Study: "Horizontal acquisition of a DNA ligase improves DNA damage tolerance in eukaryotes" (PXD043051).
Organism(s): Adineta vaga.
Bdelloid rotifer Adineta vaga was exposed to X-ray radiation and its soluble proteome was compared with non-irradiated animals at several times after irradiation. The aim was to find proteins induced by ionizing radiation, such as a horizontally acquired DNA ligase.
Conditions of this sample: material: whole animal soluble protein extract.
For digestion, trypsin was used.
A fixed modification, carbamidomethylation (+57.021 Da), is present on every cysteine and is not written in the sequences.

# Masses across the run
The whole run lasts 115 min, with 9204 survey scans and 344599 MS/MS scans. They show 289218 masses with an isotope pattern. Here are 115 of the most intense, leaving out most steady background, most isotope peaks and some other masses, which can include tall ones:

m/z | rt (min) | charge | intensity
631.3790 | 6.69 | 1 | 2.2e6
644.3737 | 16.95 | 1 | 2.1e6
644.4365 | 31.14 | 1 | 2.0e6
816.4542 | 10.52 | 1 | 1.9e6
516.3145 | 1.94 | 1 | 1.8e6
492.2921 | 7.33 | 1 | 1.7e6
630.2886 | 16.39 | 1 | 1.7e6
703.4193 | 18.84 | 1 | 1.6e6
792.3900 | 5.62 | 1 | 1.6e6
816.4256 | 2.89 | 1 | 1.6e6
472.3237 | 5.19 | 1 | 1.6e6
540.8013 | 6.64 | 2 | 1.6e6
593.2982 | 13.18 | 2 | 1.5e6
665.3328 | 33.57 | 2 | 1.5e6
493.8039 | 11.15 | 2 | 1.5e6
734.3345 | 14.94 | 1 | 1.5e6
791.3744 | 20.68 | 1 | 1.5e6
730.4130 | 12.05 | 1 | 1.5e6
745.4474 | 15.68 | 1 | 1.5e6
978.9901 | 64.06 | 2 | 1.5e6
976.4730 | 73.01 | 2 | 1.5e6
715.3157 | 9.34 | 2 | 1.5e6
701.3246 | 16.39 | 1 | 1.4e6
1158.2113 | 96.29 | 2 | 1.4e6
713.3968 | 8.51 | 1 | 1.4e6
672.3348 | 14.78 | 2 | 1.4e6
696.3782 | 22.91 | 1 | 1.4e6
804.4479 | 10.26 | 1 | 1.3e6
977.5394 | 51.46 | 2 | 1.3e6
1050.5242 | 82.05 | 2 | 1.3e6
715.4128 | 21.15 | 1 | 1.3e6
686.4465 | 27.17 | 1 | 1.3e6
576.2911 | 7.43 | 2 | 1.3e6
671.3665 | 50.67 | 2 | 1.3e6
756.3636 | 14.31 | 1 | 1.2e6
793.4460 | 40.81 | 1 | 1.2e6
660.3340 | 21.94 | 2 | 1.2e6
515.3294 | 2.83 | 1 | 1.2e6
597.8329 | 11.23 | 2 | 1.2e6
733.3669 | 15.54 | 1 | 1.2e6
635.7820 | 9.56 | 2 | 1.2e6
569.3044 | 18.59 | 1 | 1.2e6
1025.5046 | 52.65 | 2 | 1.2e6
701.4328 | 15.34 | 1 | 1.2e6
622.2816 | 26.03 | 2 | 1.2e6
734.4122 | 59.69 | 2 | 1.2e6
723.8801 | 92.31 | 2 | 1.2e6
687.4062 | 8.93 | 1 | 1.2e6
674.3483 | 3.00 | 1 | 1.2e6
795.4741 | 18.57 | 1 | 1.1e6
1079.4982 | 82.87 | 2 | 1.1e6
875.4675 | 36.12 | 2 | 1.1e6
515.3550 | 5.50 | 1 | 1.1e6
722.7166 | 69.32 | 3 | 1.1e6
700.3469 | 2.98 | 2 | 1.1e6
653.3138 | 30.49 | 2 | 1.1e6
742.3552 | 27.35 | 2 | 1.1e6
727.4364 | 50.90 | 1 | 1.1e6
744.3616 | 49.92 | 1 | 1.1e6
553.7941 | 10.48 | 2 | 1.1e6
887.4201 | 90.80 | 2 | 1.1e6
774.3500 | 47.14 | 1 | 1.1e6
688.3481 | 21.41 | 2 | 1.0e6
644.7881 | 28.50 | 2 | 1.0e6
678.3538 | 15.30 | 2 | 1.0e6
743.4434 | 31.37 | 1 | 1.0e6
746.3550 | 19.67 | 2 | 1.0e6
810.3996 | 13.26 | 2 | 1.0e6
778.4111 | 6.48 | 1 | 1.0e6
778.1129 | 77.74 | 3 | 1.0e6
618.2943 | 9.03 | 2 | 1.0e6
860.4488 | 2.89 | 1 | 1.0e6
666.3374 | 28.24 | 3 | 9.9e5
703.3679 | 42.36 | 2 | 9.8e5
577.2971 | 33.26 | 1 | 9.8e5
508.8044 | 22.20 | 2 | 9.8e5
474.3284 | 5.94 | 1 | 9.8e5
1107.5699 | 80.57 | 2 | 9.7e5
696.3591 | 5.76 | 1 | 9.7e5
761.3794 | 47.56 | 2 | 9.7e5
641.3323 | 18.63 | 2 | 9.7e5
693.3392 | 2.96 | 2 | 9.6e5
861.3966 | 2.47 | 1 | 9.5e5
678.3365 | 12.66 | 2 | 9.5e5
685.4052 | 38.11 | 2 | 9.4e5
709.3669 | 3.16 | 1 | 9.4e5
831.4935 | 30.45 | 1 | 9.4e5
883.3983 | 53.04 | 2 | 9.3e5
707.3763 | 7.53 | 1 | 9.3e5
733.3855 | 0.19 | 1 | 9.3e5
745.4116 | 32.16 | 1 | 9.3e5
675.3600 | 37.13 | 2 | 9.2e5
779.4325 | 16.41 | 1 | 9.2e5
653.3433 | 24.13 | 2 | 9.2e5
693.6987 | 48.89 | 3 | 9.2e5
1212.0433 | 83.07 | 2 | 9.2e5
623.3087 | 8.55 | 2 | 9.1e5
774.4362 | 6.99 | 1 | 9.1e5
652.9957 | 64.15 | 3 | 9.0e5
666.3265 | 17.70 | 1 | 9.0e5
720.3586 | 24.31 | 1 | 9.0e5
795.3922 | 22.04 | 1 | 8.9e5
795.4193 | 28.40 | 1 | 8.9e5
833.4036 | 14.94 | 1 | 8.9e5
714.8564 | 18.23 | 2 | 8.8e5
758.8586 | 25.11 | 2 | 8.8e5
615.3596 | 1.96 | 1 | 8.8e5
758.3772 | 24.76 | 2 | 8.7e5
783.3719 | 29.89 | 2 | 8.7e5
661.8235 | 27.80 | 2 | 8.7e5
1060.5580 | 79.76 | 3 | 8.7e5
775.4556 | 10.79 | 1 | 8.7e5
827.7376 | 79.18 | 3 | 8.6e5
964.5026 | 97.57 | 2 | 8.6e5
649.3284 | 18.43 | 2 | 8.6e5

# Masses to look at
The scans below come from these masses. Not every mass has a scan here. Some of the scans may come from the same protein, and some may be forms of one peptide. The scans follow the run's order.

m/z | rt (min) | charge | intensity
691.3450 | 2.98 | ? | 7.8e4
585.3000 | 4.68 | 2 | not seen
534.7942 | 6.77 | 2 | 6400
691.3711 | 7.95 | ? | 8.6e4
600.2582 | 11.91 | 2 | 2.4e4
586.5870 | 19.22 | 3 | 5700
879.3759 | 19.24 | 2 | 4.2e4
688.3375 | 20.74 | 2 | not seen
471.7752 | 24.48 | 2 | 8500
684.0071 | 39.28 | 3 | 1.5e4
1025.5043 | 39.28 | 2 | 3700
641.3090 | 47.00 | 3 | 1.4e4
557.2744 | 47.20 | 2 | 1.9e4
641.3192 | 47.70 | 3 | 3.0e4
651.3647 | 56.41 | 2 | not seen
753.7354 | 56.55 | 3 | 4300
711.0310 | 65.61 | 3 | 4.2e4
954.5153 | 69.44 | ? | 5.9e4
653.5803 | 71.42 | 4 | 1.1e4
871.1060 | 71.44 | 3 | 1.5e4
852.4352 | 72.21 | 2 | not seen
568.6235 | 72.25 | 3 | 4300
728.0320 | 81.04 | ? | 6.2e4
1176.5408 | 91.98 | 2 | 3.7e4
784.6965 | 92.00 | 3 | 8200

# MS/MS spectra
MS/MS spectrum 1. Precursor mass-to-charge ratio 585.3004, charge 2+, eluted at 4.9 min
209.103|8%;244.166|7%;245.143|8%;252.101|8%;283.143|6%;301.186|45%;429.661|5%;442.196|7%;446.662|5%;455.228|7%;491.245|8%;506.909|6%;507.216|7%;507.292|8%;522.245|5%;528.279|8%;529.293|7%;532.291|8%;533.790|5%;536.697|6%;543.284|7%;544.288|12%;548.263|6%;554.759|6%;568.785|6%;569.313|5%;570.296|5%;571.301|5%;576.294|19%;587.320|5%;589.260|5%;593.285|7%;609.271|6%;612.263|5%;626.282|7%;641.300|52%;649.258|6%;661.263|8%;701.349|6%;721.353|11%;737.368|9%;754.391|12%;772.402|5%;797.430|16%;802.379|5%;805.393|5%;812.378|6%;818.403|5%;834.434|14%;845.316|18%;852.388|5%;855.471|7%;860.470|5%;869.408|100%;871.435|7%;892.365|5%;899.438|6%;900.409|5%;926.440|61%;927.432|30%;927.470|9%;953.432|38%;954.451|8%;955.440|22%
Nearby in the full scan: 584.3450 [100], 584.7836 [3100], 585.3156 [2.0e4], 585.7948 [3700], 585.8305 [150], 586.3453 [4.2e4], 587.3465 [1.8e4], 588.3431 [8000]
Proposed peptide: SRPQGDLDGPK
How sure: very high, 99%
Identified fragments: 244.166 [y2+]; 301.186 [y3+]; 529.293 [y5+]; 576.294 [parent-H2O++]; 626.282 [int(PQGDLD)]; 641.300 [b6+]; 701.349 [y7+]; 737.368 [b7-NH3+]; 754.391 [b7+]; 812.378 [y8-NH3+]; 852.388 [b8-NH3+]; 869.408 [b8+]; 926.440 [b9+]

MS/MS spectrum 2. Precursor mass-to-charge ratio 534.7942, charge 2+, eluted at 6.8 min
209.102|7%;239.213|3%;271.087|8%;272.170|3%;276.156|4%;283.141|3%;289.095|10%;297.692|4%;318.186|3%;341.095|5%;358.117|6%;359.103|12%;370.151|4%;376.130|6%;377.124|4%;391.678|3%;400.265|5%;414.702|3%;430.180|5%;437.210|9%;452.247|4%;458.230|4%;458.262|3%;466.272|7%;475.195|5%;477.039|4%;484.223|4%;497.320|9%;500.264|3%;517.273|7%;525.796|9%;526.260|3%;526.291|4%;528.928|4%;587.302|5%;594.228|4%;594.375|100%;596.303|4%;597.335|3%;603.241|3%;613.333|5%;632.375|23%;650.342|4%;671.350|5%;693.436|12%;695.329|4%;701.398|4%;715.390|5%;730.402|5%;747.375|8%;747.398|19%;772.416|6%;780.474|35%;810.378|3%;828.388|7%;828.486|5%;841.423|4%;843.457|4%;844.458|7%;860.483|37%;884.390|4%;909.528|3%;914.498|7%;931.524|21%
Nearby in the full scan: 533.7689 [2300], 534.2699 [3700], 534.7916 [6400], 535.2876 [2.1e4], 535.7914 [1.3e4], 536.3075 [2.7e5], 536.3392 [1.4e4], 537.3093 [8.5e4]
Proposed peptide: HALDKDITR
How sure: low, 55%
Identified fragments: 209.102 [b2+]; 437.210 [b4+]; 458.262 [int(KDIT)]; 466.272 [y8++]; 525.796 [parent-H2O++]; 632.375 [y5+]; 747.398 [y6+]; 843.457 [y7-NH3+]; 860.483 [y7+]; 914.498 [y8-NH3+]; 931.524 [y8+]

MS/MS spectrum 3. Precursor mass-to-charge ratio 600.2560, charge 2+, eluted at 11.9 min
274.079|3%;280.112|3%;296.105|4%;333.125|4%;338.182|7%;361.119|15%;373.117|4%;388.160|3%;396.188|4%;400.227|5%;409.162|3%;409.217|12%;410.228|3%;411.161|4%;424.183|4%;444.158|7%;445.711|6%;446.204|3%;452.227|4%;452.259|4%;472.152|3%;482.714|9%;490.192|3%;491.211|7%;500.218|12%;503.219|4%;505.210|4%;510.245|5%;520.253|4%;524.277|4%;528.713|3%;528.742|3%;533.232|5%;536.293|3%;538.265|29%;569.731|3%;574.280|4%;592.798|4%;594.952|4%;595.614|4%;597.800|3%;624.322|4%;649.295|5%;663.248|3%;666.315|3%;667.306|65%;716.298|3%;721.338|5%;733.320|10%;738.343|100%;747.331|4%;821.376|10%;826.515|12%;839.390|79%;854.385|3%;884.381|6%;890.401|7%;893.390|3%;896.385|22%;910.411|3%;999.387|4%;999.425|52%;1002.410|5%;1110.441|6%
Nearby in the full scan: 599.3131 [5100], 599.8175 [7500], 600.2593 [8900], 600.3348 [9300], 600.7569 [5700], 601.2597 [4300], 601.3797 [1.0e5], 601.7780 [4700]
Proposed peptide: AECTAEEAYR
How sure: very high, 99%
Identified fragments: 333.125 [a3+]; 338.182 [y2+]; 361.119 [b3+]; 409.217 [y3+]; 444.158 [b4-H2O+]; 491.211 [y8-H2O++]; 500.218 [y8++]; 520.253 [y4-H2O+]; 538.265 [y4+]; 649.295 [y5-H2O+]; 667.306 [y5+]; 738.343 [y6+]; 821.376 [y7-H2O+]; 839.390 [y7+]; 999.425 [y8+]; 1110.441 [y9-H2O+]

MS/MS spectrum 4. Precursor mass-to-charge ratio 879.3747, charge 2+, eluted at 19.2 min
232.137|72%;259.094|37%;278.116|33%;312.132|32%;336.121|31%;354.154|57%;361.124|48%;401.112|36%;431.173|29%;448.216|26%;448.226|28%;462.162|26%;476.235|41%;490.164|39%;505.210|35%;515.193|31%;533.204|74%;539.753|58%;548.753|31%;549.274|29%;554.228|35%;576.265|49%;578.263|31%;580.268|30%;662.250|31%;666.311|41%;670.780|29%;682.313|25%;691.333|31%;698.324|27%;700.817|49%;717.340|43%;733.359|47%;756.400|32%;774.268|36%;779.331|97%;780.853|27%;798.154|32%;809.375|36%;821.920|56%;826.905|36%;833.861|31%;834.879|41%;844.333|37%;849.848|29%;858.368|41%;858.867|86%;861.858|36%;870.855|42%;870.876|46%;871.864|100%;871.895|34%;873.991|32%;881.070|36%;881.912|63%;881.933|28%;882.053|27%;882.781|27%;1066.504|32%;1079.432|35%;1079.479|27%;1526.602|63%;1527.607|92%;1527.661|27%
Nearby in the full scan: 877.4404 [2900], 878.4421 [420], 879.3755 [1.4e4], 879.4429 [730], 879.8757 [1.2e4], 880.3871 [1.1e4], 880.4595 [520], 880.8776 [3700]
Proposed peptide: AECTAEEAYRETDGR
How sure: very high, 99%
Identified fragments: 232.137 [y2+]; 361.124 [b3+]; 448.216 [y4+]; 462.162 [b4+]; 505.210 [a5+]; 515.193 [b5-H2O+]; 533.204 [b5+]; 539.753 [y9-H2O++]; 548.753 [y9++]; 662.250 [b6+]; 733.359 [y6+]; 779.331 [y13++]; 870.855 [parent-NH3++]; 1079.479 [y9-NH3+]; 1526.602 [b13+]; 1527.607 [b13+ iso1]

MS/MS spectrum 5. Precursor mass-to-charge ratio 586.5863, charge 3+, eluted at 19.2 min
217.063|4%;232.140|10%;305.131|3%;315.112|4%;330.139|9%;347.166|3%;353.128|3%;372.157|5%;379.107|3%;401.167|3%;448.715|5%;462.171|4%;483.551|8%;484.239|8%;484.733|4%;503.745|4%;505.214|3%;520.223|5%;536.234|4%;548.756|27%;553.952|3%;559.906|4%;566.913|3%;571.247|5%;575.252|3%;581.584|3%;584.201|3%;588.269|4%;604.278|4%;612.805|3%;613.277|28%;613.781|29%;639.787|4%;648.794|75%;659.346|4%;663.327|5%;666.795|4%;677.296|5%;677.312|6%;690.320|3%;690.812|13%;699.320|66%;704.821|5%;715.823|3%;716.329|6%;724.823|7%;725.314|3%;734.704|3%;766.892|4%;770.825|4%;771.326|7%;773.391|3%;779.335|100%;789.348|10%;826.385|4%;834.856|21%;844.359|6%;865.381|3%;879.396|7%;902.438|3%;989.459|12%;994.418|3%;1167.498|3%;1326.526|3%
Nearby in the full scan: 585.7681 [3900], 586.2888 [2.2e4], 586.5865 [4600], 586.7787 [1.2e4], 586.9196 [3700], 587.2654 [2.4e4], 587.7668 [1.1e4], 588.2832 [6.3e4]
The same neutral mass as scan 4, in a different charge state and at about the same time. Recurring here: scan 4's b4+, y2+, y9++ and y13++.
Proposed peptide: AECTAEEAYRETDGR
How sure: very high, 99%
Identified fragments: 232.140 [y2+]; 330.139 [y3-NH3+]; 347.166 [y3+]; 401.167 [int(AEEA)]; 448.715 [y7++]; 462.171 [b4+]; 484.239 [y8++]; 548.756 [y9++]; 604.278 [y10-H2O++]; 613.277 [y10++]; 613.781 [y10++ iso1]; 639.787 [y11-H2O++]; 648.794 [y11++]; 690.320 [y12-H2O++]; 690.812 [y12-NH3++]; 699.320 [y12++]; 716.329 [y6-NH3+]; 770.825 [y13-NH3++]; 779.335 [y13++]; 834.856 [y14-H2O++]; 879.396 [y7-NH3+]

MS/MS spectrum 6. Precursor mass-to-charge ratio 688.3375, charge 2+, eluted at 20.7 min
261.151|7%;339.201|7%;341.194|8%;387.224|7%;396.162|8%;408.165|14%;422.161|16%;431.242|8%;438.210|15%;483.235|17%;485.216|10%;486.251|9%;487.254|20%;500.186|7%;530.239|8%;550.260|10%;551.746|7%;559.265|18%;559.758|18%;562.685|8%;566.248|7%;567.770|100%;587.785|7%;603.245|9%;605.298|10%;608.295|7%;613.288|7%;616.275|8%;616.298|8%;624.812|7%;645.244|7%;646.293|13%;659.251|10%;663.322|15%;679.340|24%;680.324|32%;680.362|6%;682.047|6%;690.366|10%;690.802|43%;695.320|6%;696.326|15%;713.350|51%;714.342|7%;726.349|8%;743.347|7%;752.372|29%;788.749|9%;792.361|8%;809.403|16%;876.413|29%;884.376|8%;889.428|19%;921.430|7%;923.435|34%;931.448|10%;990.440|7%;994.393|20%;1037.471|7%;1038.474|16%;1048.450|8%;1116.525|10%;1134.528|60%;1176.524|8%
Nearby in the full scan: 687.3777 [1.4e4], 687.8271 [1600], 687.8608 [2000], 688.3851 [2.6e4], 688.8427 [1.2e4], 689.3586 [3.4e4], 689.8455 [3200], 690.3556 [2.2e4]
Proposed peptide: KAWNYPEPENK
How sure: very high, 99%
Identified fragments: 261.151 [y2+]; 483.235 [b4-NH3+]; 487.254 [y4+]; 616.298 [y5+]; 646.293 [b5-NH3+]; 663.322 [b5+]; 679.340 [parent-H2O++]; 696.326 [y6-NH3+]; 713.350 [y6+]; 743.347 [b6-NH3+]; 876.413 [y7+]; 889.428 [b7+]; 990.440 [y8+]; 1176.524 [y9+]

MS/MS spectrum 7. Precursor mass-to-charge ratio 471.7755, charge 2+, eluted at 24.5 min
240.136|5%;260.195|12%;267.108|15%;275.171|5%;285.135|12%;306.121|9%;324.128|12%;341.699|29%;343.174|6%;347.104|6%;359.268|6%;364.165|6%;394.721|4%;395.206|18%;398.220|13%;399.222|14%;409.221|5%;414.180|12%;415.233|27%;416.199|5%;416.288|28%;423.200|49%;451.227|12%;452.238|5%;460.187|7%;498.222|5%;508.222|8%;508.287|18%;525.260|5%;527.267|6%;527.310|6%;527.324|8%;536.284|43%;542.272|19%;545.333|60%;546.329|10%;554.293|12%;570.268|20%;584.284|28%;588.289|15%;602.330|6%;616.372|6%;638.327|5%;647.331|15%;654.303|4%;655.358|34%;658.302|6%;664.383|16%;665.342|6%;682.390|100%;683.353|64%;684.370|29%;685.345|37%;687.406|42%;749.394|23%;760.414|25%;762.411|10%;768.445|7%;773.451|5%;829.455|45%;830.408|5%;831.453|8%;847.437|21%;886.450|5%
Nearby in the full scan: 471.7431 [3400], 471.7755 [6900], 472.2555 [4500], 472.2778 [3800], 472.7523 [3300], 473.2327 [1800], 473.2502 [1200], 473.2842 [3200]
Proposed peptide: LFHEGVLK
How sure: very high, 99%
Identified fragments: 260.195 [y2+]; 267.108 [int(HE)]; 285.135 [int(FH)]; 306.121 [int(HEG-H2O)]; 324.128 [int(HEG)]; 341.699 [y6++]; 359.268 [y3+]; 398.220 [b3+]; 399.222 [int(EGVL)]; 414.180 [int(FHE)]; 415.233 [y7++]; 416.288 [y4+]; 423.200 [int(HEGV)]; 527.267 [b4+]; 527.324 [y5-H2O+]; 545.333 [y5+]; 584.284 [b5+]; 655.358 [a6+]; 664.383 [y6-H2O+]; 665.342 [b6-H2O+]; 682.390 [y6+]; 683.353 [b6+]; 829.455 [y7+]

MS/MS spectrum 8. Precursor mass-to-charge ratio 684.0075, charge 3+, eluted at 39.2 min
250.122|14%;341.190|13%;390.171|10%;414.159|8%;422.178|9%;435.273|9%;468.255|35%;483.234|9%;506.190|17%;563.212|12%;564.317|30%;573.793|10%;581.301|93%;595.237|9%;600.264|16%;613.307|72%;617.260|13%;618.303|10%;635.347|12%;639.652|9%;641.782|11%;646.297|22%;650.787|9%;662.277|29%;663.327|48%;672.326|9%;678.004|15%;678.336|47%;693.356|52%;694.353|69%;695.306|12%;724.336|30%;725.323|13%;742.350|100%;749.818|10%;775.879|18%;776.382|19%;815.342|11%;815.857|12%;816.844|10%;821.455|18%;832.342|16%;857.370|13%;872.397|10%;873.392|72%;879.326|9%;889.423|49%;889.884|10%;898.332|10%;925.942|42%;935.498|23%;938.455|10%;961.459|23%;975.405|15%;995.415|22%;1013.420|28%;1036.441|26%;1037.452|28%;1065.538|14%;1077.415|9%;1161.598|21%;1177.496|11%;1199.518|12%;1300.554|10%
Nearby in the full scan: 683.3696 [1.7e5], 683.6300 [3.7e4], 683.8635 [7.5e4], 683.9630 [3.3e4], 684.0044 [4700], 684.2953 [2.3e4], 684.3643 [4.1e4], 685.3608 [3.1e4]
Compared with scan 6, the neutral mass is about 674.34 Da heavier. Recurring here: scan 6's b5+ and b7+. Shifted by that mass: that scan's y2+ to 935.498 (y7+ here), y4+ to 1161.598 (y9+ here).
Proposed peptide: KAWNYPEPENKEEFIR
How sure: very high, 99%
Identified fragments: 435.273 [y3+]; 468.255 [y7++]; 483.234 [b4-NH3+]; 564.317 [y4+]; 581.301 [y9++]; 646.297 [b5-NH3+]; 663.327 [b5+]; 678.004 [parent-H2O+++]; 678.336 [parent-NH3+++]; 693.356 [y5+]; 694.353 [y11++]; 775.879 [y12++]; 776.382 [y12++ iso1]; 821.455 [y6+]; 872.397 [b7-NH3+]; 873.392 [b14-NH3++]; 889.423 [b7+]; 925.942 [y14++]; 935.498 [y7+]; 938.455 [b15++]; 961.459 [y15++]; 1161.598 [y9+]
Likely interfering peptide: VGDFNESTYYMEGNTGHK, charge 3, m/z 683.63; its peaks: 613.307 [y6+]; 662.277 [b6+]; 742.350 [y7+]; 1013.420 [b9+]; 1199.518 [y10+]

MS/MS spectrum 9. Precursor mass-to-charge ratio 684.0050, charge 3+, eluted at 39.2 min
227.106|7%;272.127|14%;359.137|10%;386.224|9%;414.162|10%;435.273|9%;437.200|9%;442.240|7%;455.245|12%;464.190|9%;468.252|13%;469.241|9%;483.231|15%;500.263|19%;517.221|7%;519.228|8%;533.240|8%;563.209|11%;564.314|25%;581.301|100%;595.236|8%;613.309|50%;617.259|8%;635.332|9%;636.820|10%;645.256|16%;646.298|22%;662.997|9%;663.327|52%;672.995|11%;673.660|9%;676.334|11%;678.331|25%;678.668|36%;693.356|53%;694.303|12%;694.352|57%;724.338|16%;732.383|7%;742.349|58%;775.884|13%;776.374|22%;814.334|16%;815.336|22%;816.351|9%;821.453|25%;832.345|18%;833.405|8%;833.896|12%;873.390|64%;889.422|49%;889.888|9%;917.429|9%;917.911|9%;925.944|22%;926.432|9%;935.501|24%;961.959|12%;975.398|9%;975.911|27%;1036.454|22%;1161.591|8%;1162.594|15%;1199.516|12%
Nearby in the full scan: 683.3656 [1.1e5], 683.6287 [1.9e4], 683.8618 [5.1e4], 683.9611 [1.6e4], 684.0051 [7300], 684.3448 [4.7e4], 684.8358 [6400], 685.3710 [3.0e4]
Same precursor as scan 8 and at about the same time. Shared peaks include scan 8's y6+, y7+, y7++, y9+, y9++, y11++, y12++ and y14++.
Proposed peptide: KAWNYPEPENKEEFIR
How sure: very high, 99%
Identified fragments: 386.224 [b3+]; 435.273 [y3+]; 468.252 [y7++]; 469.241 [int(PENK)]; 483.231 [b4-NH3+]; 500.263 [b4+]; 564.314 [y4+]; 581.301 [y9++]; 635.332 [a5+]; 636.820 [y10-H2O++]; 646.298 [b5-NH3+]; 663.327 [b5+]; 676.334 [y5-NH3+]; 678.331 [parent-NH3+++]; 678.668 [parent-NH3+++ iso1]; 693.356 [y5+]; 694.352 [y11++]; 775.884 [y12++]; 821.453 [y6+]; 873.390 [b14-NH3++]; 889.422 [b7+]; 917.429 [y14-NH3++]; 925.944 [y14++]; 935.501 [y7+]; 1161.591 [y9+]
Likely interfering peptide: VGDFNESTYYMEGNTGHK, charge 3, m/z 683.63; its peaks: 272.127 [b3+]; 442.240 [y4+]; 533.240 [b5+]; 613.309 [y6+]; 742.349 [y7+]; 1036.454 [y9+]; 1199.516 [y10+]

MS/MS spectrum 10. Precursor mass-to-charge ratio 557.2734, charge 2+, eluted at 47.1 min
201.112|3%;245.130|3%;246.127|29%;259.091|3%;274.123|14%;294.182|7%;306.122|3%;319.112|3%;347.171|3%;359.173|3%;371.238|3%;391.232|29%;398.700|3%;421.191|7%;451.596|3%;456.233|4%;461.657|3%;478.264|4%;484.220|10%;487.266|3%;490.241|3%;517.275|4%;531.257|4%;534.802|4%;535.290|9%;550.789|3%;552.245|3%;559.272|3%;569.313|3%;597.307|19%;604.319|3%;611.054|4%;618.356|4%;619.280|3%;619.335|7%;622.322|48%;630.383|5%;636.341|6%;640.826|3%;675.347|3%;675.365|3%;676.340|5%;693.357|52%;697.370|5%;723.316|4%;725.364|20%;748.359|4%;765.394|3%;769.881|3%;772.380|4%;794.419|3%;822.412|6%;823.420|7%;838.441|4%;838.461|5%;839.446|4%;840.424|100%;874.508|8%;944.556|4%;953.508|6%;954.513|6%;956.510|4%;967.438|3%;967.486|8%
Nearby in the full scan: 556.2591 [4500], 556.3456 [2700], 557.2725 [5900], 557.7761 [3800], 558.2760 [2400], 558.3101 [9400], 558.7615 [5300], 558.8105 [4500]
Proposed peptide: CIFASGSPFK
How sure: very high, 99%
Identified fragments: 245.130 [int(PF)]; 246.127 [a2+]; 274.123 [b2+]; 294.182 [y2+]; 391.232 [y3+]; 421.191 [b3+]; 478.264 [y4+]; 517.275 [y5-H2O+]; 535.290 [y5+]; 604.319 [y6-H2O+]; 622.322 [y6+]; 675.347 [y7-H2O+]; 676.340 [y7-NH3+]; 693.357 [y7+]; 723.316 [b7+]; 822.412 [y8-H2O+]; 840.424 [y8+]; 953.508 [y9+]; 954.513 [y9+ iso1]; 967.438 [b9+]

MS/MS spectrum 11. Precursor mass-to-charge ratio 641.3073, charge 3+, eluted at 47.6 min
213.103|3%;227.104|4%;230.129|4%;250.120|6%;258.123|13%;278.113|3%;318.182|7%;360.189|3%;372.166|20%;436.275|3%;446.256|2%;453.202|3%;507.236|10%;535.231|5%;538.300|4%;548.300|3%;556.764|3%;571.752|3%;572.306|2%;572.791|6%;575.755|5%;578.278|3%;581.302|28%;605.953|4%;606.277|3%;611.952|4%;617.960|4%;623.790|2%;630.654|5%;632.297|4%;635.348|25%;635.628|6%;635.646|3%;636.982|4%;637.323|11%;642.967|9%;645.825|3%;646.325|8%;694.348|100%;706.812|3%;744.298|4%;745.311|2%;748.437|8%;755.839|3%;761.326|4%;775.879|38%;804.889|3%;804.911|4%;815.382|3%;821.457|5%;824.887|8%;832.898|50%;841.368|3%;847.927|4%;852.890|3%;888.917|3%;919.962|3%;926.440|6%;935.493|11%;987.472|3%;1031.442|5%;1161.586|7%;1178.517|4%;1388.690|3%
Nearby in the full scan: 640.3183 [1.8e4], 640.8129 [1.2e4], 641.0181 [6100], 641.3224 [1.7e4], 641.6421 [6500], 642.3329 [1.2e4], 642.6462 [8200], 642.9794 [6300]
Relative to scan 9, the neutral mass is about 128.09 Da lighter. Shared peaks include that scan's y6+, y7+, y9+, y9++, y11++ and y12++. Moved by the same mass: scan 9's b3+ to 258.123 (b2+ here), b4+ to 372.166 (b3+ here), b5+ to 535.231 (b4+ here), b7+ to 761.326 (b6+ here).
Proposed peptide: AWNYPEPENKEEFIR
How sure: very high, 99%
Identified fragments: 227.104 [int(PE)]; 230.129 [a2+]; 250.120 [int(NY-CO)]; 258.123 [b2+]; 278.113 [int(NY)]; 372.166 [b3+]; 453.202 [int(PEPE)]; 507.236 [a4+]; 535.231 [b4+]; 572.791 [y9-NH3++]; 581.302 [y9++]; 606.277 [b10-H2O++]; 635.628 [parent-NH3+++]; 645.825 [y10++]; 694.348 [y11++]; 744.298 [b6-NH3+]; 761.326 [b6+]; 775.879 [y12++]; 821.457 [y6+]; 832.898 [y13++]; 935.493 [y7+]; 1161.586 [y9+]

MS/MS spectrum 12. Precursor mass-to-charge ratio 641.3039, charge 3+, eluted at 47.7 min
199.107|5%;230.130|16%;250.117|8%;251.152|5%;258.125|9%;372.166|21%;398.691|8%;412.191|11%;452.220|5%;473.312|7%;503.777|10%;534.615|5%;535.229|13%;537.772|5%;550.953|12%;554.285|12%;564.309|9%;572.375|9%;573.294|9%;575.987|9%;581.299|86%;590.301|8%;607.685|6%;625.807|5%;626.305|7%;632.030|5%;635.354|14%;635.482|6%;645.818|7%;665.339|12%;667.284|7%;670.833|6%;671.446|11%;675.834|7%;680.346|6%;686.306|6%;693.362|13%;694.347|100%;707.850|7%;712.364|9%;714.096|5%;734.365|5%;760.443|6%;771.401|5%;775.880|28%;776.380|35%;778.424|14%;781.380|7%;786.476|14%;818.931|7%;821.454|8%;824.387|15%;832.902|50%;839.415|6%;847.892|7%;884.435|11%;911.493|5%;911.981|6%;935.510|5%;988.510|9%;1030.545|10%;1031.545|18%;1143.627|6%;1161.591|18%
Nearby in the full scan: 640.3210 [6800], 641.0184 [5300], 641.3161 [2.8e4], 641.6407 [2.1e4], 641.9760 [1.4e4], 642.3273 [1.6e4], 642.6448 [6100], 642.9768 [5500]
Same precursor as scan 11 and at about the same time. Shared peaks include that scan's y6+, y7+, y9+, y9++, y10++, y11++, y12++ and y13++.
Proposed peptide: AWNYPEPENKEEFIR
How sure: very high, 99%
Identified fragments: 230.130 [a2+]; 258.125 [b2+]; 372.166 [b3+]; 535.229 [b4+]; 564.309 [y4+]; 581.299 [y9++]; 645.818 [y10++]; 693.362 [y5+]; 694.347 [y11++]; 775.880 [y12++]; 776.380 [y12++ iso1]; 821.454 [y6+]; 824.387 [y13-NH3++]; 832.902 [y13++]; 935.510 [y7+]; 1161.591 [y9+]

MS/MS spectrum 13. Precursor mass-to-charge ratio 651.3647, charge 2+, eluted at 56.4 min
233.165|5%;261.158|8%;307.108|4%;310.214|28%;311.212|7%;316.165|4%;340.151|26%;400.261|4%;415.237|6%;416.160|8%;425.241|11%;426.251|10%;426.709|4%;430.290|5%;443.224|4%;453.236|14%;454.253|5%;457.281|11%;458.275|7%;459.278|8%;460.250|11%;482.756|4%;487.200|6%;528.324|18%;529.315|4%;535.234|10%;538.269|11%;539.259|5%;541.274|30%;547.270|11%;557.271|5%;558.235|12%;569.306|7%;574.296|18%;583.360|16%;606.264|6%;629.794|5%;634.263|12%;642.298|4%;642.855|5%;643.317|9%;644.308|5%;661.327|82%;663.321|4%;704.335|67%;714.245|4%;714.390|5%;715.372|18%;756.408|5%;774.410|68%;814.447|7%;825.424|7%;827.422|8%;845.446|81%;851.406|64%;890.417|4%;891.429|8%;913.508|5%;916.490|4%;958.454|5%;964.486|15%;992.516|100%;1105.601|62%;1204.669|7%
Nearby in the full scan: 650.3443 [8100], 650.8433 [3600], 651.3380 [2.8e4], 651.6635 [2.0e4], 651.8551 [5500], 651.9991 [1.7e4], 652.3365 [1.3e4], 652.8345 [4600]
Proposed peptide: PVIFALSNPTSR
How sure: very high, 99%
Identified fragments: 233.165 [int(IF-CO)]; 261.158 [int(IF)]; 310.214 [b3+]; 443.224 [y4-NH3+]; 457.281 [b4+]; 460.250 [y4+]; 528.324 [b5+]; 557.271 [y5-NH3+]; 574.296 [y5+]; 642.855 [parent-NH3++]; 643.317 [y6-H2O+]; 661.327 [y6+]; 756.408 [y7-H2O+]; 774.410 [y7+]; 845.446 [y8+]; 992.516 [y9+]; 1105.601 [y10+]; 1204.669 [y11+]

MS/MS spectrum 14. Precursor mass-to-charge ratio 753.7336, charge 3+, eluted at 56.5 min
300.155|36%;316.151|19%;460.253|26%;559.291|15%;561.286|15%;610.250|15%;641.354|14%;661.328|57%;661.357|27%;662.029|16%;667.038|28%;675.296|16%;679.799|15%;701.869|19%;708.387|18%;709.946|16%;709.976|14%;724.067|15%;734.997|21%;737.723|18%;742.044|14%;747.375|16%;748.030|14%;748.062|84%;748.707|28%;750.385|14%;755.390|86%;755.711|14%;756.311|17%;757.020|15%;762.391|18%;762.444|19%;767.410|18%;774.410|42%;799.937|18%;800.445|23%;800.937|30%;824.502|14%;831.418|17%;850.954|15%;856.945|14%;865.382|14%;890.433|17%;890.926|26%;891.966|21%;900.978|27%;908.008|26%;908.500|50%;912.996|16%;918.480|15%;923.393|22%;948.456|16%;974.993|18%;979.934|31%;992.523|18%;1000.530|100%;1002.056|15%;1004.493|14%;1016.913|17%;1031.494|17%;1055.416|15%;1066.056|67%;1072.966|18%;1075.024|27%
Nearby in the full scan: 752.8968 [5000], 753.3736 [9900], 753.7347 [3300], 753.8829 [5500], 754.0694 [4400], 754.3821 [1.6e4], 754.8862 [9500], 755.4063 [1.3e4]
Proposed peptide: KMADINERPVIFALSNPTSR
How sure: low, 45%
Next best: KMADLNERPVIFALSNPTSR (low, 45%)
Identified fragments for the leading candidate: 300.155 [int(ADI)]; 460.253 [y4+]; 559.291 [b5+]; 661.328 [y6+]; 748.062 [parent-NH3+++]; 774.410 [y7+]; 799.937 [b14++]; 800.445 [b14++ iso1]; 850.954 [y15++]; 891.966 [b16-NH3++]; 992.523 [y9+]; 1000.530 [y18++]; 1066.056 [y19++]

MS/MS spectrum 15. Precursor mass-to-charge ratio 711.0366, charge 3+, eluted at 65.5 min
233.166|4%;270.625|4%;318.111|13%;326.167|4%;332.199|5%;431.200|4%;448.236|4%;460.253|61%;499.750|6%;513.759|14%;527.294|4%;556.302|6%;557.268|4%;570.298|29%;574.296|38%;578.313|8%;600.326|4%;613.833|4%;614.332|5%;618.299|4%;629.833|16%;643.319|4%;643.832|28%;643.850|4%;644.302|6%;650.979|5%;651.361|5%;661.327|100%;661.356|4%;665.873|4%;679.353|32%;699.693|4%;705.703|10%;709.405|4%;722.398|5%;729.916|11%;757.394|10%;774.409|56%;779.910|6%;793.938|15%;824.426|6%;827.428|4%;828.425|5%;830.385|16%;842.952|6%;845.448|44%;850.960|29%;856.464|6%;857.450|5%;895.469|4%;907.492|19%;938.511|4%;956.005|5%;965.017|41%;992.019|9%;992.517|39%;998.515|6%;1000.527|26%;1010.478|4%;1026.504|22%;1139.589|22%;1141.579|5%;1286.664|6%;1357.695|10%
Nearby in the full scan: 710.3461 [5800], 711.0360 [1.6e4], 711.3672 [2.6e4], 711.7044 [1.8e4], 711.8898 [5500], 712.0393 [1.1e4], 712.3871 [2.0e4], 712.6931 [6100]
Proposed peptide: MADINERPVIFALSNPTSR
How sure: low, 50%
Next best: MADLNERPVIFALSNPTSR (low, 50%)
Identified fragments for the leading candidate: 318.111 [b3+]; 332.199 [int(IFA)]; 431.200 [b4+]; 460.253 [y4+]; 513.759 [b9++]; 557.268 [y5-NH3+]; 570.298 [b10++]; 574.296 [y5+]; 643.319 [y6-H2O+]; 643.832 [b11++]; 644.302 [y6-NH3+]; 651.361 [y12++]; 661.327 [y6+]; 679.353 [b12++]; 774.409 [y7+]; 793.938 [y14++]; 828.425 [y8-NH3+]; 830.385 [b7+]; 845.448 [y8+]; 850.960 [y15++]; 907.492 [y16++]; 956.005 [y17-H2O++]; 965.017 [y17++]; 992.019 [y18-NH3++]; 992.517 [y9+]; 998.515 [a9+]; 1000.527 [y18++]; 1026.504 [b9+]; 1139.589 [b10+]; 1286.664 [b11+]; 1357.695 [b12+]

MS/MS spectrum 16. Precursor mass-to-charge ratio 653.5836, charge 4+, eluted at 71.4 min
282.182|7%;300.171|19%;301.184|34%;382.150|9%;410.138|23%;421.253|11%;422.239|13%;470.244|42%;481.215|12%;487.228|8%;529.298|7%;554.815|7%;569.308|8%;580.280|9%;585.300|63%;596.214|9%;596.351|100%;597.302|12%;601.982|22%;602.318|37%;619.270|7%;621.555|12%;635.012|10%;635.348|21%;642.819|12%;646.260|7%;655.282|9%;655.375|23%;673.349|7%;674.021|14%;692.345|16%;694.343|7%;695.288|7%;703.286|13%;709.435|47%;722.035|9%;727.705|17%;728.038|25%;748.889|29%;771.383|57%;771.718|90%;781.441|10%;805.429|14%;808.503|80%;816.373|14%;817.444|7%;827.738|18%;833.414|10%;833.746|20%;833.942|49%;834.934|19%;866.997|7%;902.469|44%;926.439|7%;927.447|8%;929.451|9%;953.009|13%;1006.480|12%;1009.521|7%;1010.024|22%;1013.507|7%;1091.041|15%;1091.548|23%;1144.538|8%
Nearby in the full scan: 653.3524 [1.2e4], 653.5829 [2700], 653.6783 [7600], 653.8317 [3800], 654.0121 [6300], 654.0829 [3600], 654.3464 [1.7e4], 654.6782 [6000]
Proposed peptide: IWMYDVHGLIVDSRPQGDLDGPK
How sure: very high, 99%
Identified fragments: 300.171 [b2+]; 301.184 [y3+]; 410.138 [int(MYD)]; 421.253 [int(HGLI)]; 529.298 [y5+]; 585.300 [y11++]; 596.214 [int(WMYD)]; 601.982 [y17+++]; 602.318 [y17+++ iso1]; 635.012 [y18+++]; 635.348 [y18+++ iso1]; 642.819 [y12++]; 673.349 [y19+++]; 692.345 [y13++]; 727.705 [y20+++]; 728.038 [y20+++ iso1]; 748.889 [y14++]; 771.383 [y21+++]; 771.718 [y21+++ iso1]; 805.429 [y15++]; 833.414 [y22+++]; 833.746 [y22+++ iso1]; 833.942 [y16++]; 902.469 [y17++]; 1009.521 [y19++]; 1091.041 [y20++]; 1091.548 [y20++ iso1]

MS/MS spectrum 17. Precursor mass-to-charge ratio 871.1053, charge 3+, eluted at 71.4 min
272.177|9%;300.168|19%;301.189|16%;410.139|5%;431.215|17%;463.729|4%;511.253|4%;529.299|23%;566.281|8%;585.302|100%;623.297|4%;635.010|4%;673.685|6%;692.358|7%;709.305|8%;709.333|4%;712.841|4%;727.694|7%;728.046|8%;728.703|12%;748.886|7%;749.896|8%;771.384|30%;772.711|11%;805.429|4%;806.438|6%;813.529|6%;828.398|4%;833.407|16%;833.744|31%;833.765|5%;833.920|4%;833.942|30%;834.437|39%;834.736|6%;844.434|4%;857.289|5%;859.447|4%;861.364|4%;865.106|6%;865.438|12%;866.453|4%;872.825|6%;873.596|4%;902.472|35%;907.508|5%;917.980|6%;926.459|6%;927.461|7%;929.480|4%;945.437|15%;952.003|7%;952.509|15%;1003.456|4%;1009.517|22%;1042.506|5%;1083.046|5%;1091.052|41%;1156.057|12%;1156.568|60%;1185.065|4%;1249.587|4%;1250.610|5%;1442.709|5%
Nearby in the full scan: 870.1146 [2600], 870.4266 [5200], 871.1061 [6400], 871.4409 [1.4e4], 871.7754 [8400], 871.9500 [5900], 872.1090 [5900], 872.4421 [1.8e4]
Same neutral mass as scan 16, in a different charge state and at about the same time. The peaks in common include scan 16's y14++, y15++, y16++, y17++, y19++, y20++, y21+++ and y22+++.
Proposed peptide: IWMYDVHGLIVDSRPQGDLDGPK
How sure: very high, 99%
Identified fragments: 272.177 [a2+]; 300.168 [b2+]; 301.189 [y3+]; 410.139 [int(MYD)]; 431.215 [b3+]; 463.729 [y9++]; 511.253 [int(PQGDL)]; 529.299 [y5+]; 585.302 [y11++]; 692.358 [y13++]; 709.305 [b5+]; 712.841 [b12-H2O++]; 748.886 [y14++]; 771.384 [y21+++]; 805.429 [y15++]; 833.407 [y22+++]; 833.744 [y22+++ iso1]; 833.942 [y16++]; 834.437 [b14-H2O++]; 865.106 [parent-H2O+++]; 865.438 [parent-NH3+++]; 902.472 [y17++]; 926.459 [y9+]; 945.437 [b7+]; 952.003 [y18++]; 1009.517 [y19++]; 1091.052 [y20++]; 1156.057 [b20++]; 1156.568 [y21++]; 1249.587 [y22++]; 1442.709 [b12+]

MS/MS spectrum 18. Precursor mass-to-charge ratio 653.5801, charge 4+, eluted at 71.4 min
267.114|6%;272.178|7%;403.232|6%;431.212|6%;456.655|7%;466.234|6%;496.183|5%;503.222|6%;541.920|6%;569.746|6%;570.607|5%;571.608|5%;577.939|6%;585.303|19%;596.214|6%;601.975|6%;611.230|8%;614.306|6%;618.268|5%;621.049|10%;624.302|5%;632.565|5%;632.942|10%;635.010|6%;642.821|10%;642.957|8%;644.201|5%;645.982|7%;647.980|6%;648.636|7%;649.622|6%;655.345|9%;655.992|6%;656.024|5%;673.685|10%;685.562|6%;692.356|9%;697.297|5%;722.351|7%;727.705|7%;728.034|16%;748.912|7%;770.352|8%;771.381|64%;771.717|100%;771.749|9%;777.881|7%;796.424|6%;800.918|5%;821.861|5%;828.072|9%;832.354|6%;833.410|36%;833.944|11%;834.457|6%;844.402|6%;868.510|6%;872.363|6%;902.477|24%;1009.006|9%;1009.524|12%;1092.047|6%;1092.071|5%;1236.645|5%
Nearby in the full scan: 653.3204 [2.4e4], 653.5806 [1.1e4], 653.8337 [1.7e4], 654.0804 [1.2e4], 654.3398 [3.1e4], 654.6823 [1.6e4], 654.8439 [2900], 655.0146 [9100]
Same neutral mass as scan 17, in a different charge state and at about the same time. The peaks in common include scan 17's b3+, y11++, y13++, y16++, y17++, y19++, y21+++ and y22+++.
Proposed peptide: IWMYDVHGLIVDSRPQGDLDGPK
How sure: high, 90%
Identified fragments: 272.178 [a2+]; 431.212 [b3+]; 585.303 [y11++]; 635.010 [y18+++]; 642.821 [y12++]; 655.345 [b11-H2O++]; 692.356 [y13++]; 727.705 [y20+++]; 728.034 [y20+++ iso1]; 771.381 [y21+++]; 771.717 [y21+++ iso1]; 796.424 [y15-H2O++]; 833.410 [y22+++]; 833.944 [y16++]; 902.477 [y17++]; 1009.524 [y19++]

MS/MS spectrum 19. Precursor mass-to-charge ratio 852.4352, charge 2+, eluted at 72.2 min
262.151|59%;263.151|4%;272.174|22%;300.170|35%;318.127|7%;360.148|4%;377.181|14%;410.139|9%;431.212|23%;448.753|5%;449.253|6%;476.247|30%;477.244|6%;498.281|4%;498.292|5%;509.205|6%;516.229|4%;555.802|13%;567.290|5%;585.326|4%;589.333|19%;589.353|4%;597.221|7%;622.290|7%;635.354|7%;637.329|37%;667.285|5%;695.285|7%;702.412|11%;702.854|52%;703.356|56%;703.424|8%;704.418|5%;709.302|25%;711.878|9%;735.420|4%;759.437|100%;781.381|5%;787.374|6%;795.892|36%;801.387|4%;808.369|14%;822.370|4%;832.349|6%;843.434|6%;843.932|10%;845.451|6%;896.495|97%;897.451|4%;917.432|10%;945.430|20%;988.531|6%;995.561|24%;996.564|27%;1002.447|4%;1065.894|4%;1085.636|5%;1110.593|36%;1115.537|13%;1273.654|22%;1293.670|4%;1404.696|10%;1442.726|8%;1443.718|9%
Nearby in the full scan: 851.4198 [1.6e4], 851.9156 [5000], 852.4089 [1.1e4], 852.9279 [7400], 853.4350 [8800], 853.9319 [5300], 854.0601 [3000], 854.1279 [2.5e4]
Relative to scan 18, this peptide measures about 907.44 Da lighter. Recurring here: scan 18's b3+. Moved by the same mass, divided by the ion's charge: scan 18's y17++ to 448.753 (y8++ here), y19++ to 555.802 (y10++ here).
Proposed peptide: IWMYDVHGLIVDSR
How sure: very high, 99%
Identified fragments: 262.151 [y2+]; 272.174 [a2+]; 300.170 [b2+]; 318.127 [int(WM)]; 360.148 [y3-NH3+]; 377.181 [y3+]; 410.139 [int(MYD)]; 431.212 [b3+]; 448.753 [y8++]; 476.247 [y4+]; 498.281 [y9++]; 509.205 [int(MYDV)]; 555.802 [y10++]; 589.333 [y5+]; 637.329 [y11++]; 702.412 [y6+]; 702.854 [y12++]; 703.356 [y12++ iso1]; 709.302 [b5+]; 759.437 [y7+]; 787.374 [y13-NH3++]; 795.892 [y13++]; 808.369 [b6+]; 843.434 [parent-H2O++]; 843.932 [parent-H2O++ iso1]; 896.495 [y8+]; 917.432 [a7+]; 945.430 [b7+]; 995.561 [y9+]; 996.564 [y9+ iso1]; 1002.447 [b8+]; 1110.593 [y10+]; 1115.537 [b9+]; 1273.654 [y11+]; 1404.696 [y12+]; 1442.726 [b12+]; 1443.718 [b12+ iso1]

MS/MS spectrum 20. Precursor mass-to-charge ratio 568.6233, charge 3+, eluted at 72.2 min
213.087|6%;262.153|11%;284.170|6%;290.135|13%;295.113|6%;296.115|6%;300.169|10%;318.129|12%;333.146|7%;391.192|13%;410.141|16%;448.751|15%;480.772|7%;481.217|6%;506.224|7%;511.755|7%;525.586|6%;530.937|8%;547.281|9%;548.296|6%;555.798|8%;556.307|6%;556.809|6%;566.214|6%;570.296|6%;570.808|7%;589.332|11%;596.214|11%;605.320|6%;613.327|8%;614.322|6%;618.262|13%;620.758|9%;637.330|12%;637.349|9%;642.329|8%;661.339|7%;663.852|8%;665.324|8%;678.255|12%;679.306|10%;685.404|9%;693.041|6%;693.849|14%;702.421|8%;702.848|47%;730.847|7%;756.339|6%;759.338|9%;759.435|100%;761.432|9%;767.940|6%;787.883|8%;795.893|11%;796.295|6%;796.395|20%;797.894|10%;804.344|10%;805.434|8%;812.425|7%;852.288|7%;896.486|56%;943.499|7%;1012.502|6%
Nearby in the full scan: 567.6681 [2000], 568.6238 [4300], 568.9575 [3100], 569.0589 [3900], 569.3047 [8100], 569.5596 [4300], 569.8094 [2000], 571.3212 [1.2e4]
The same neutral mass as scan 19, at another charge and at about the same time. Recurring here: scan 19's y6+, y7+, y8+, y8++, y10++, y11++, y12++ and y13++.
Proposed peptide: IWMYDVHGLIVDSR
How sure: very high, 99%
Identified fragments: 262.153 [y2+]; 295.113 [int(MY)]; 300.169 [b2+]; 318.129 [int(WM)]; 410.141 [int(MYD)]; 448.751 [y8++]; 547.281 [y10-NH3++]; 555.798 [y10++]; 589.332 [y5+]; 596.214 [int(WMYD)]; 637.330 [y11++]; 693.849 [y12-H2O++]; 702.421 [y6+]; 702.848 [y12++]; 759.435 [y7+]; 795.893 [y13++]; 796.395 [y13++ iso1]; 896.486 [y8+]

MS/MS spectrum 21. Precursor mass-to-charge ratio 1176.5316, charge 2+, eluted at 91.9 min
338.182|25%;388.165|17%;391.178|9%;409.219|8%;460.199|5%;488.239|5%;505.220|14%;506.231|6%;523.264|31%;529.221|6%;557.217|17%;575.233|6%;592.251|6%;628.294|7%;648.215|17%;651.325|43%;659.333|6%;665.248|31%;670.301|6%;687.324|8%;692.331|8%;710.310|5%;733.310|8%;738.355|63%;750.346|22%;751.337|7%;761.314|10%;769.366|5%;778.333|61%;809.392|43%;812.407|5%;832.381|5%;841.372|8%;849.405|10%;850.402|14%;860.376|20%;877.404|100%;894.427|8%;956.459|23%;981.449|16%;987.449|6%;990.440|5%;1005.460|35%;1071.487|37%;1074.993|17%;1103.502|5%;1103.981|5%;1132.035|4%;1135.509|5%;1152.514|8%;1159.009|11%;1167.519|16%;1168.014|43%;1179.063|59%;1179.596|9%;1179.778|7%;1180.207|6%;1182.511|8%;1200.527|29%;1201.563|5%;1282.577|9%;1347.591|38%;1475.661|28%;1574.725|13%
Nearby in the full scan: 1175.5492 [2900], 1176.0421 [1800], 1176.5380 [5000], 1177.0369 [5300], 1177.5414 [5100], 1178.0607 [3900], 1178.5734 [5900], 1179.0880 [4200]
Proposed peptide: FGWNCLVQFEDFASQNAYR
How sure: very high, 99%
Identified fragments: 338.182 [y2+]; 388.165 [int(NCL)]; 391.178 [b3+]; 409.219 [y3+]; 505.220 [b4+]; 506.231 [y4-NH3+]; 523.264 [y4+]; 592.251 [y10-NH3++]; 651.325 [y5+]; 665.248 [b5+]; 738.355 [y6+]; 761.314 [b6-NH3+]; 778.333 [b6+]; 809.392 [y7+]; 849.405 [a7+]; 860.376 [b7-NH3+]; 877.404 [b7+]; 956.459 [y8+]; 981.449 [y16++]; 987.449 [b8-H2O+]; 1005.460 [b8+]; 1071.487 [y9+]; 1135.509 [b9-NH3+]; 1167.519 [parent-H2O++]; 1168.014 [parent-NH3++]; 1182.511 [y10-H2O+]; 1200.527 [y10+]; 1347.591 [y11+]; 1475.661 [y12+]; 1574.725 [y13+]

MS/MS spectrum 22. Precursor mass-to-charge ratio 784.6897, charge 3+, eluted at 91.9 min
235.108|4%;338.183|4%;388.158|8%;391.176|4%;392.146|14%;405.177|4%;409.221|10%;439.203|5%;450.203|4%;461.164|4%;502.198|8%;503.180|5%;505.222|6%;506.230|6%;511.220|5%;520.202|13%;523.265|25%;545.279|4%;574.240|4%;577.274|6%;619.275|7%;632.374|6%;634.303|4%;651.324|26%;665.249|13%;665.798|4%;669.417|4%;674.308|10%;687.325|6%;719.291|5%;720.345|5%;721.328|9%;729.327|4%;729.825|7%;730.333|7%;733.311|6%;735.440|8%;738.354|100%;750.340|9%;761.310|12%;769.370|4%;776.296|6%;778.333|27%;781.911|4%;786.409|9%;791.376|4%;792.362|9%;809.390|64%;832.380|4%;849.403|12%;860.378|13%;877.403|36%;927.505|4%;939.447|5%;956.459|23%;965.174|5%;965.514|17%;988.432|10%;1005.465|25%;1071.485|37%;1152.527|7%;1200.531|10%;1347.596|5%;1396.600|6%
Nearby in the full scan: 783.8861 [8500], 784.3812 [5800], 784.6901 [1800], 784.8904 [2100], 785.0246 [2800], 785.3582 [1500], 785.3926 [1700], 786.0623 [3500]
Same neutral mass as scan 21, at another charge and at about the same time. Recurring here: that scan's y4+, y5+, y6+, y7+, y8+, y9+, y10+ and y11+.
Proposed peptide: FGWNCLVQFEDFASQNAYR
How sure: very high, 99%
Identified fragments: 235.108 [int(AY)]; 338.183 [y2+]; 391.176 [b3+]; 392.146 [int(FED)]; 405.177 [int(QFE)]; 409.221 [y3+]; 461.164 [int(WNC)]; 505.222 [b4+]; 506.230 [y4-NH3+]; 520.202 [int(QFED)]; 523.265 [y4+]; 634.303 [y5-NH3+]; 651.324 [y5+]; 665.249 [b5+]; 665.798 [y11-NH3++]; 674.308 [y11++]; 720.345 [y6-H2O+]; 721.328 [y6-NH3+]; 729.327 [y12-H2O++]; 729.825 [y12-NH3++]; 730.333 [y12-NH3++ iso1]; 738.354 [y6+]; 750.340 [a6+]; 761.310 [b6-NH3+]; 778.333 [b6+]; 791.376 [y7-H2O+]; 792.362 [y7-NH3+]; 809.390 [y7+]; 849.403 [a7+]; 860.378 [b7-NH3+]; 877.403 [b7+]; 956.459 [y8+]; 988.432 [b8-NH3+]; 1005.465 [b8+]; 1071.485 [y9+]; 1152.527 [b9+]; 1200.531 [y10+]; 1347.596 [y11+]; 1396.600 [b11+]

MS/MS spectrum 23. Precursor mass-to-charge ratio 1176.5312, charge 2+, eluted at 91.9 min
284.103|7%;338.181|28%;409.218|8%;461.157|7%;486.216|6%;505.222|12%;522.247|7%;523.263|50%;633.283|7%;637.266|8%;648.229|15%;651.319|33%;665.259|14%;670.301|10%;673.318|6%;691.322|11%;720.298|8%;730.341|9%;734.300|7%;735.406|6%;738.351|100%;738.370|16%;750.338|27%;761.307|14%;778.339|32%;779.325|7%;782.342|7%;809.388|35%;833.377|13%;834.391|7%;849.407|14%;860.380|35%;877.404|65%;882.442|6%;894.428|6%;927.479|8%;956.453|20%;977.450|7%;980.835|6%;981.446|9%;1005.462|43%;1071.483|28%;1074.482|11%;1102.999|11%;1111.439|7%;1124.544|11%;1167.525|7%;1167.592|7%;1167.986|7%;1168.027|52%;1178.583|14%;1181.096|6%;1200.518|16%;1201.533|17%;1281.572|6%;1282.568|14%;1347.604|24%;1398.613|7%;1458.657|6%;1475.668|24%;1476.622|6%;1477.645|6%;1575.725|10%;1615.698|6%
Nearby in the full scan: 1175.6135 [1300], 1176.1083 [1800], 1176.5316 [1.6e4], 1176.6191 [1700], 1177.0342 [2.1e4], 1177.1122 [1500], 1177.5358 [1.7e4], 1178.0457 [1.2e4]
Same neutral mass as scan 22, in a different charge state and at about the same time. Recurring here: scan 22's y4+, y5+, y6+, y7+, y8+, y9+, y10+ and y11+.
Proposed peptide: FGWNCLVQFEDFASQNAYR
How sure: very high, 99%
Identified fragments: 338.181 [y2+]; 409.218 [y3+]; 461.157 [int(WNC)]; 505.222 [b4+]; 523.263 [y4+]; 648.229 [b5-NH3+]; 651.319 [y5+]; 665.259 [b5+]; 738.351 [y6+]; 750.338 [a6+]; 761.307 [b6-NH3+]; 778.339 [b6+]; 809.388 [y7+]; 849.407 [a7+]; 860.380 [b7-NH3+]; 877.404 [b7+]; 956.453 [y8+]; 981.446 [y16++]; 1005.462 [b8+]; 1071.483 [y9+]; 1074.482 [y17++]; 1102.999 [y18++]; 1167.525 [parent-H2O++]; 1168.027 [parent-NH3++]; 1200.518 [y10+]; 1281.572 [b10+]; 1347.604 [y11+]; 1458.657 [y12-NH3+]; 1475.668 [y12+]

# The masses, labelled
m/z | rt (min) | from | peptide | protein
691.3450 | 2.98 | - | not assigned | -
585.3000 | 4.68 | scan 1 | SRPQGDLDGPK | Malic enzyme (A0A813XXU5)
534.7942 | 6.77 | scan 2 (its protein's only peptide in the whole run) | HALDKDITR (uncertain) | F-box domain-containing protein (A0A814I318), if the peptide is right (rests on one peptide)
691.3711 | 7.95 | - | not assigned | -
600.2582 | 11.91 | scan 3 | AECTAEEAYR | Malic enzyme (A0A813XXU5)
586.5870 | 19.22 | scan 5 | AECTAEEAYRETDGR | Malic enzyme (A0A813XXU5)
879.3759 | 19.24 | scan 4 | AECTAEEAYRETDGR | Malic enzyme (A0A813XXU5)
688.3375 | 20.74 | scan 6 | KAWNYPEPENK | Malic enzyme (A0A813XXU5)
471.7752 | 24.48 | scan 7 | LFHEGVLK | Malic enzyme (A0A813XXU5)
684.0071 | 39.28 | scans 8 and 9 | KAWNYPEPENKEEFIR | Malic enzyme (A0A813XXU5)
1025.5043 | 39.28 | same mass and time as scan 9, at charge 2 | KAWNYPEPENKEEFIR | Malic enzyme (A0A813XXU5)
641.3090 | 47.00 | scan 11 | AWNYPEPENKEEFIR | Malic enzyme (A0A813XXU5)
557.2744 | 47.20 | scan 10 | CIFASGSPFK | Malic enzyme (A0A813XXU5)
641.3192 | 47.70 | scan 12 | AWNYPEPENKEEFIR | Malic enzyme (A0A813XXU5)
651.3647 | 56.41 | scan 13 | PVIFALSNPTSR | Malic enzyme (A0A813XXU5)
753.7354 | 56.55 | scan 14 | KMADINERPVIFALSNPTSR (I or L uncertain) | Malic enzyme (A0A813XXU5)
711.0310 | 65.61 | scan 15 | MADINERPVIFALSNPTSR (I or L uncertain) | Malic enzyme (A0A813XXU5)
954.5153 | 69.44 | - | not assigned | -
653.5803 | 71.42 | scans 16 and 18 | IWMYDVHGLIVDSRPQGDLDGPK | Malic enzyme (A0A813XXU5)
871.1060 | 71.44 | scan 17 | IWMYDVHGLIVDSRPQGDLDGPK | Malic enzyme (A0A813XXU5)
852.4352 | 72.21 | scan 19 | IWMYDVHGLIVDSR | Malic enzyme (A0A813XXU5)
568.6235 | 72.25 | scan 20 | IWMYDVHGLIVDSR | Malic enzyme (A0A813XXU5)
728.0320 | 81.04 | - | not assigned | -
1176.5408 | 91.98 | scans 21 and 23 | FGWNCLVQFEDFASQNAYR | Malic enzyme (A0A813XXU5)
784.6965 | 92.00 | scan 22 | FGWNCLVQFEDFASQNAYR | Malic enzyme (A0A813XXU5)

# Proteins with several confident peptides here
- Scans 1, 3, 4, 5, 6, 7, 8, 9, 10, 11, 12, 13, 14, 15, 16, 17, 18, 19, 20, 21, 22 and 23: 14 peptides of Malic enzyme (EDS130_LOCUS8638, A0A813XXU5, Adineta ricciae). These scans cover residues 269-287, 364-386, 420-472 and 560-575 of its 614 residues.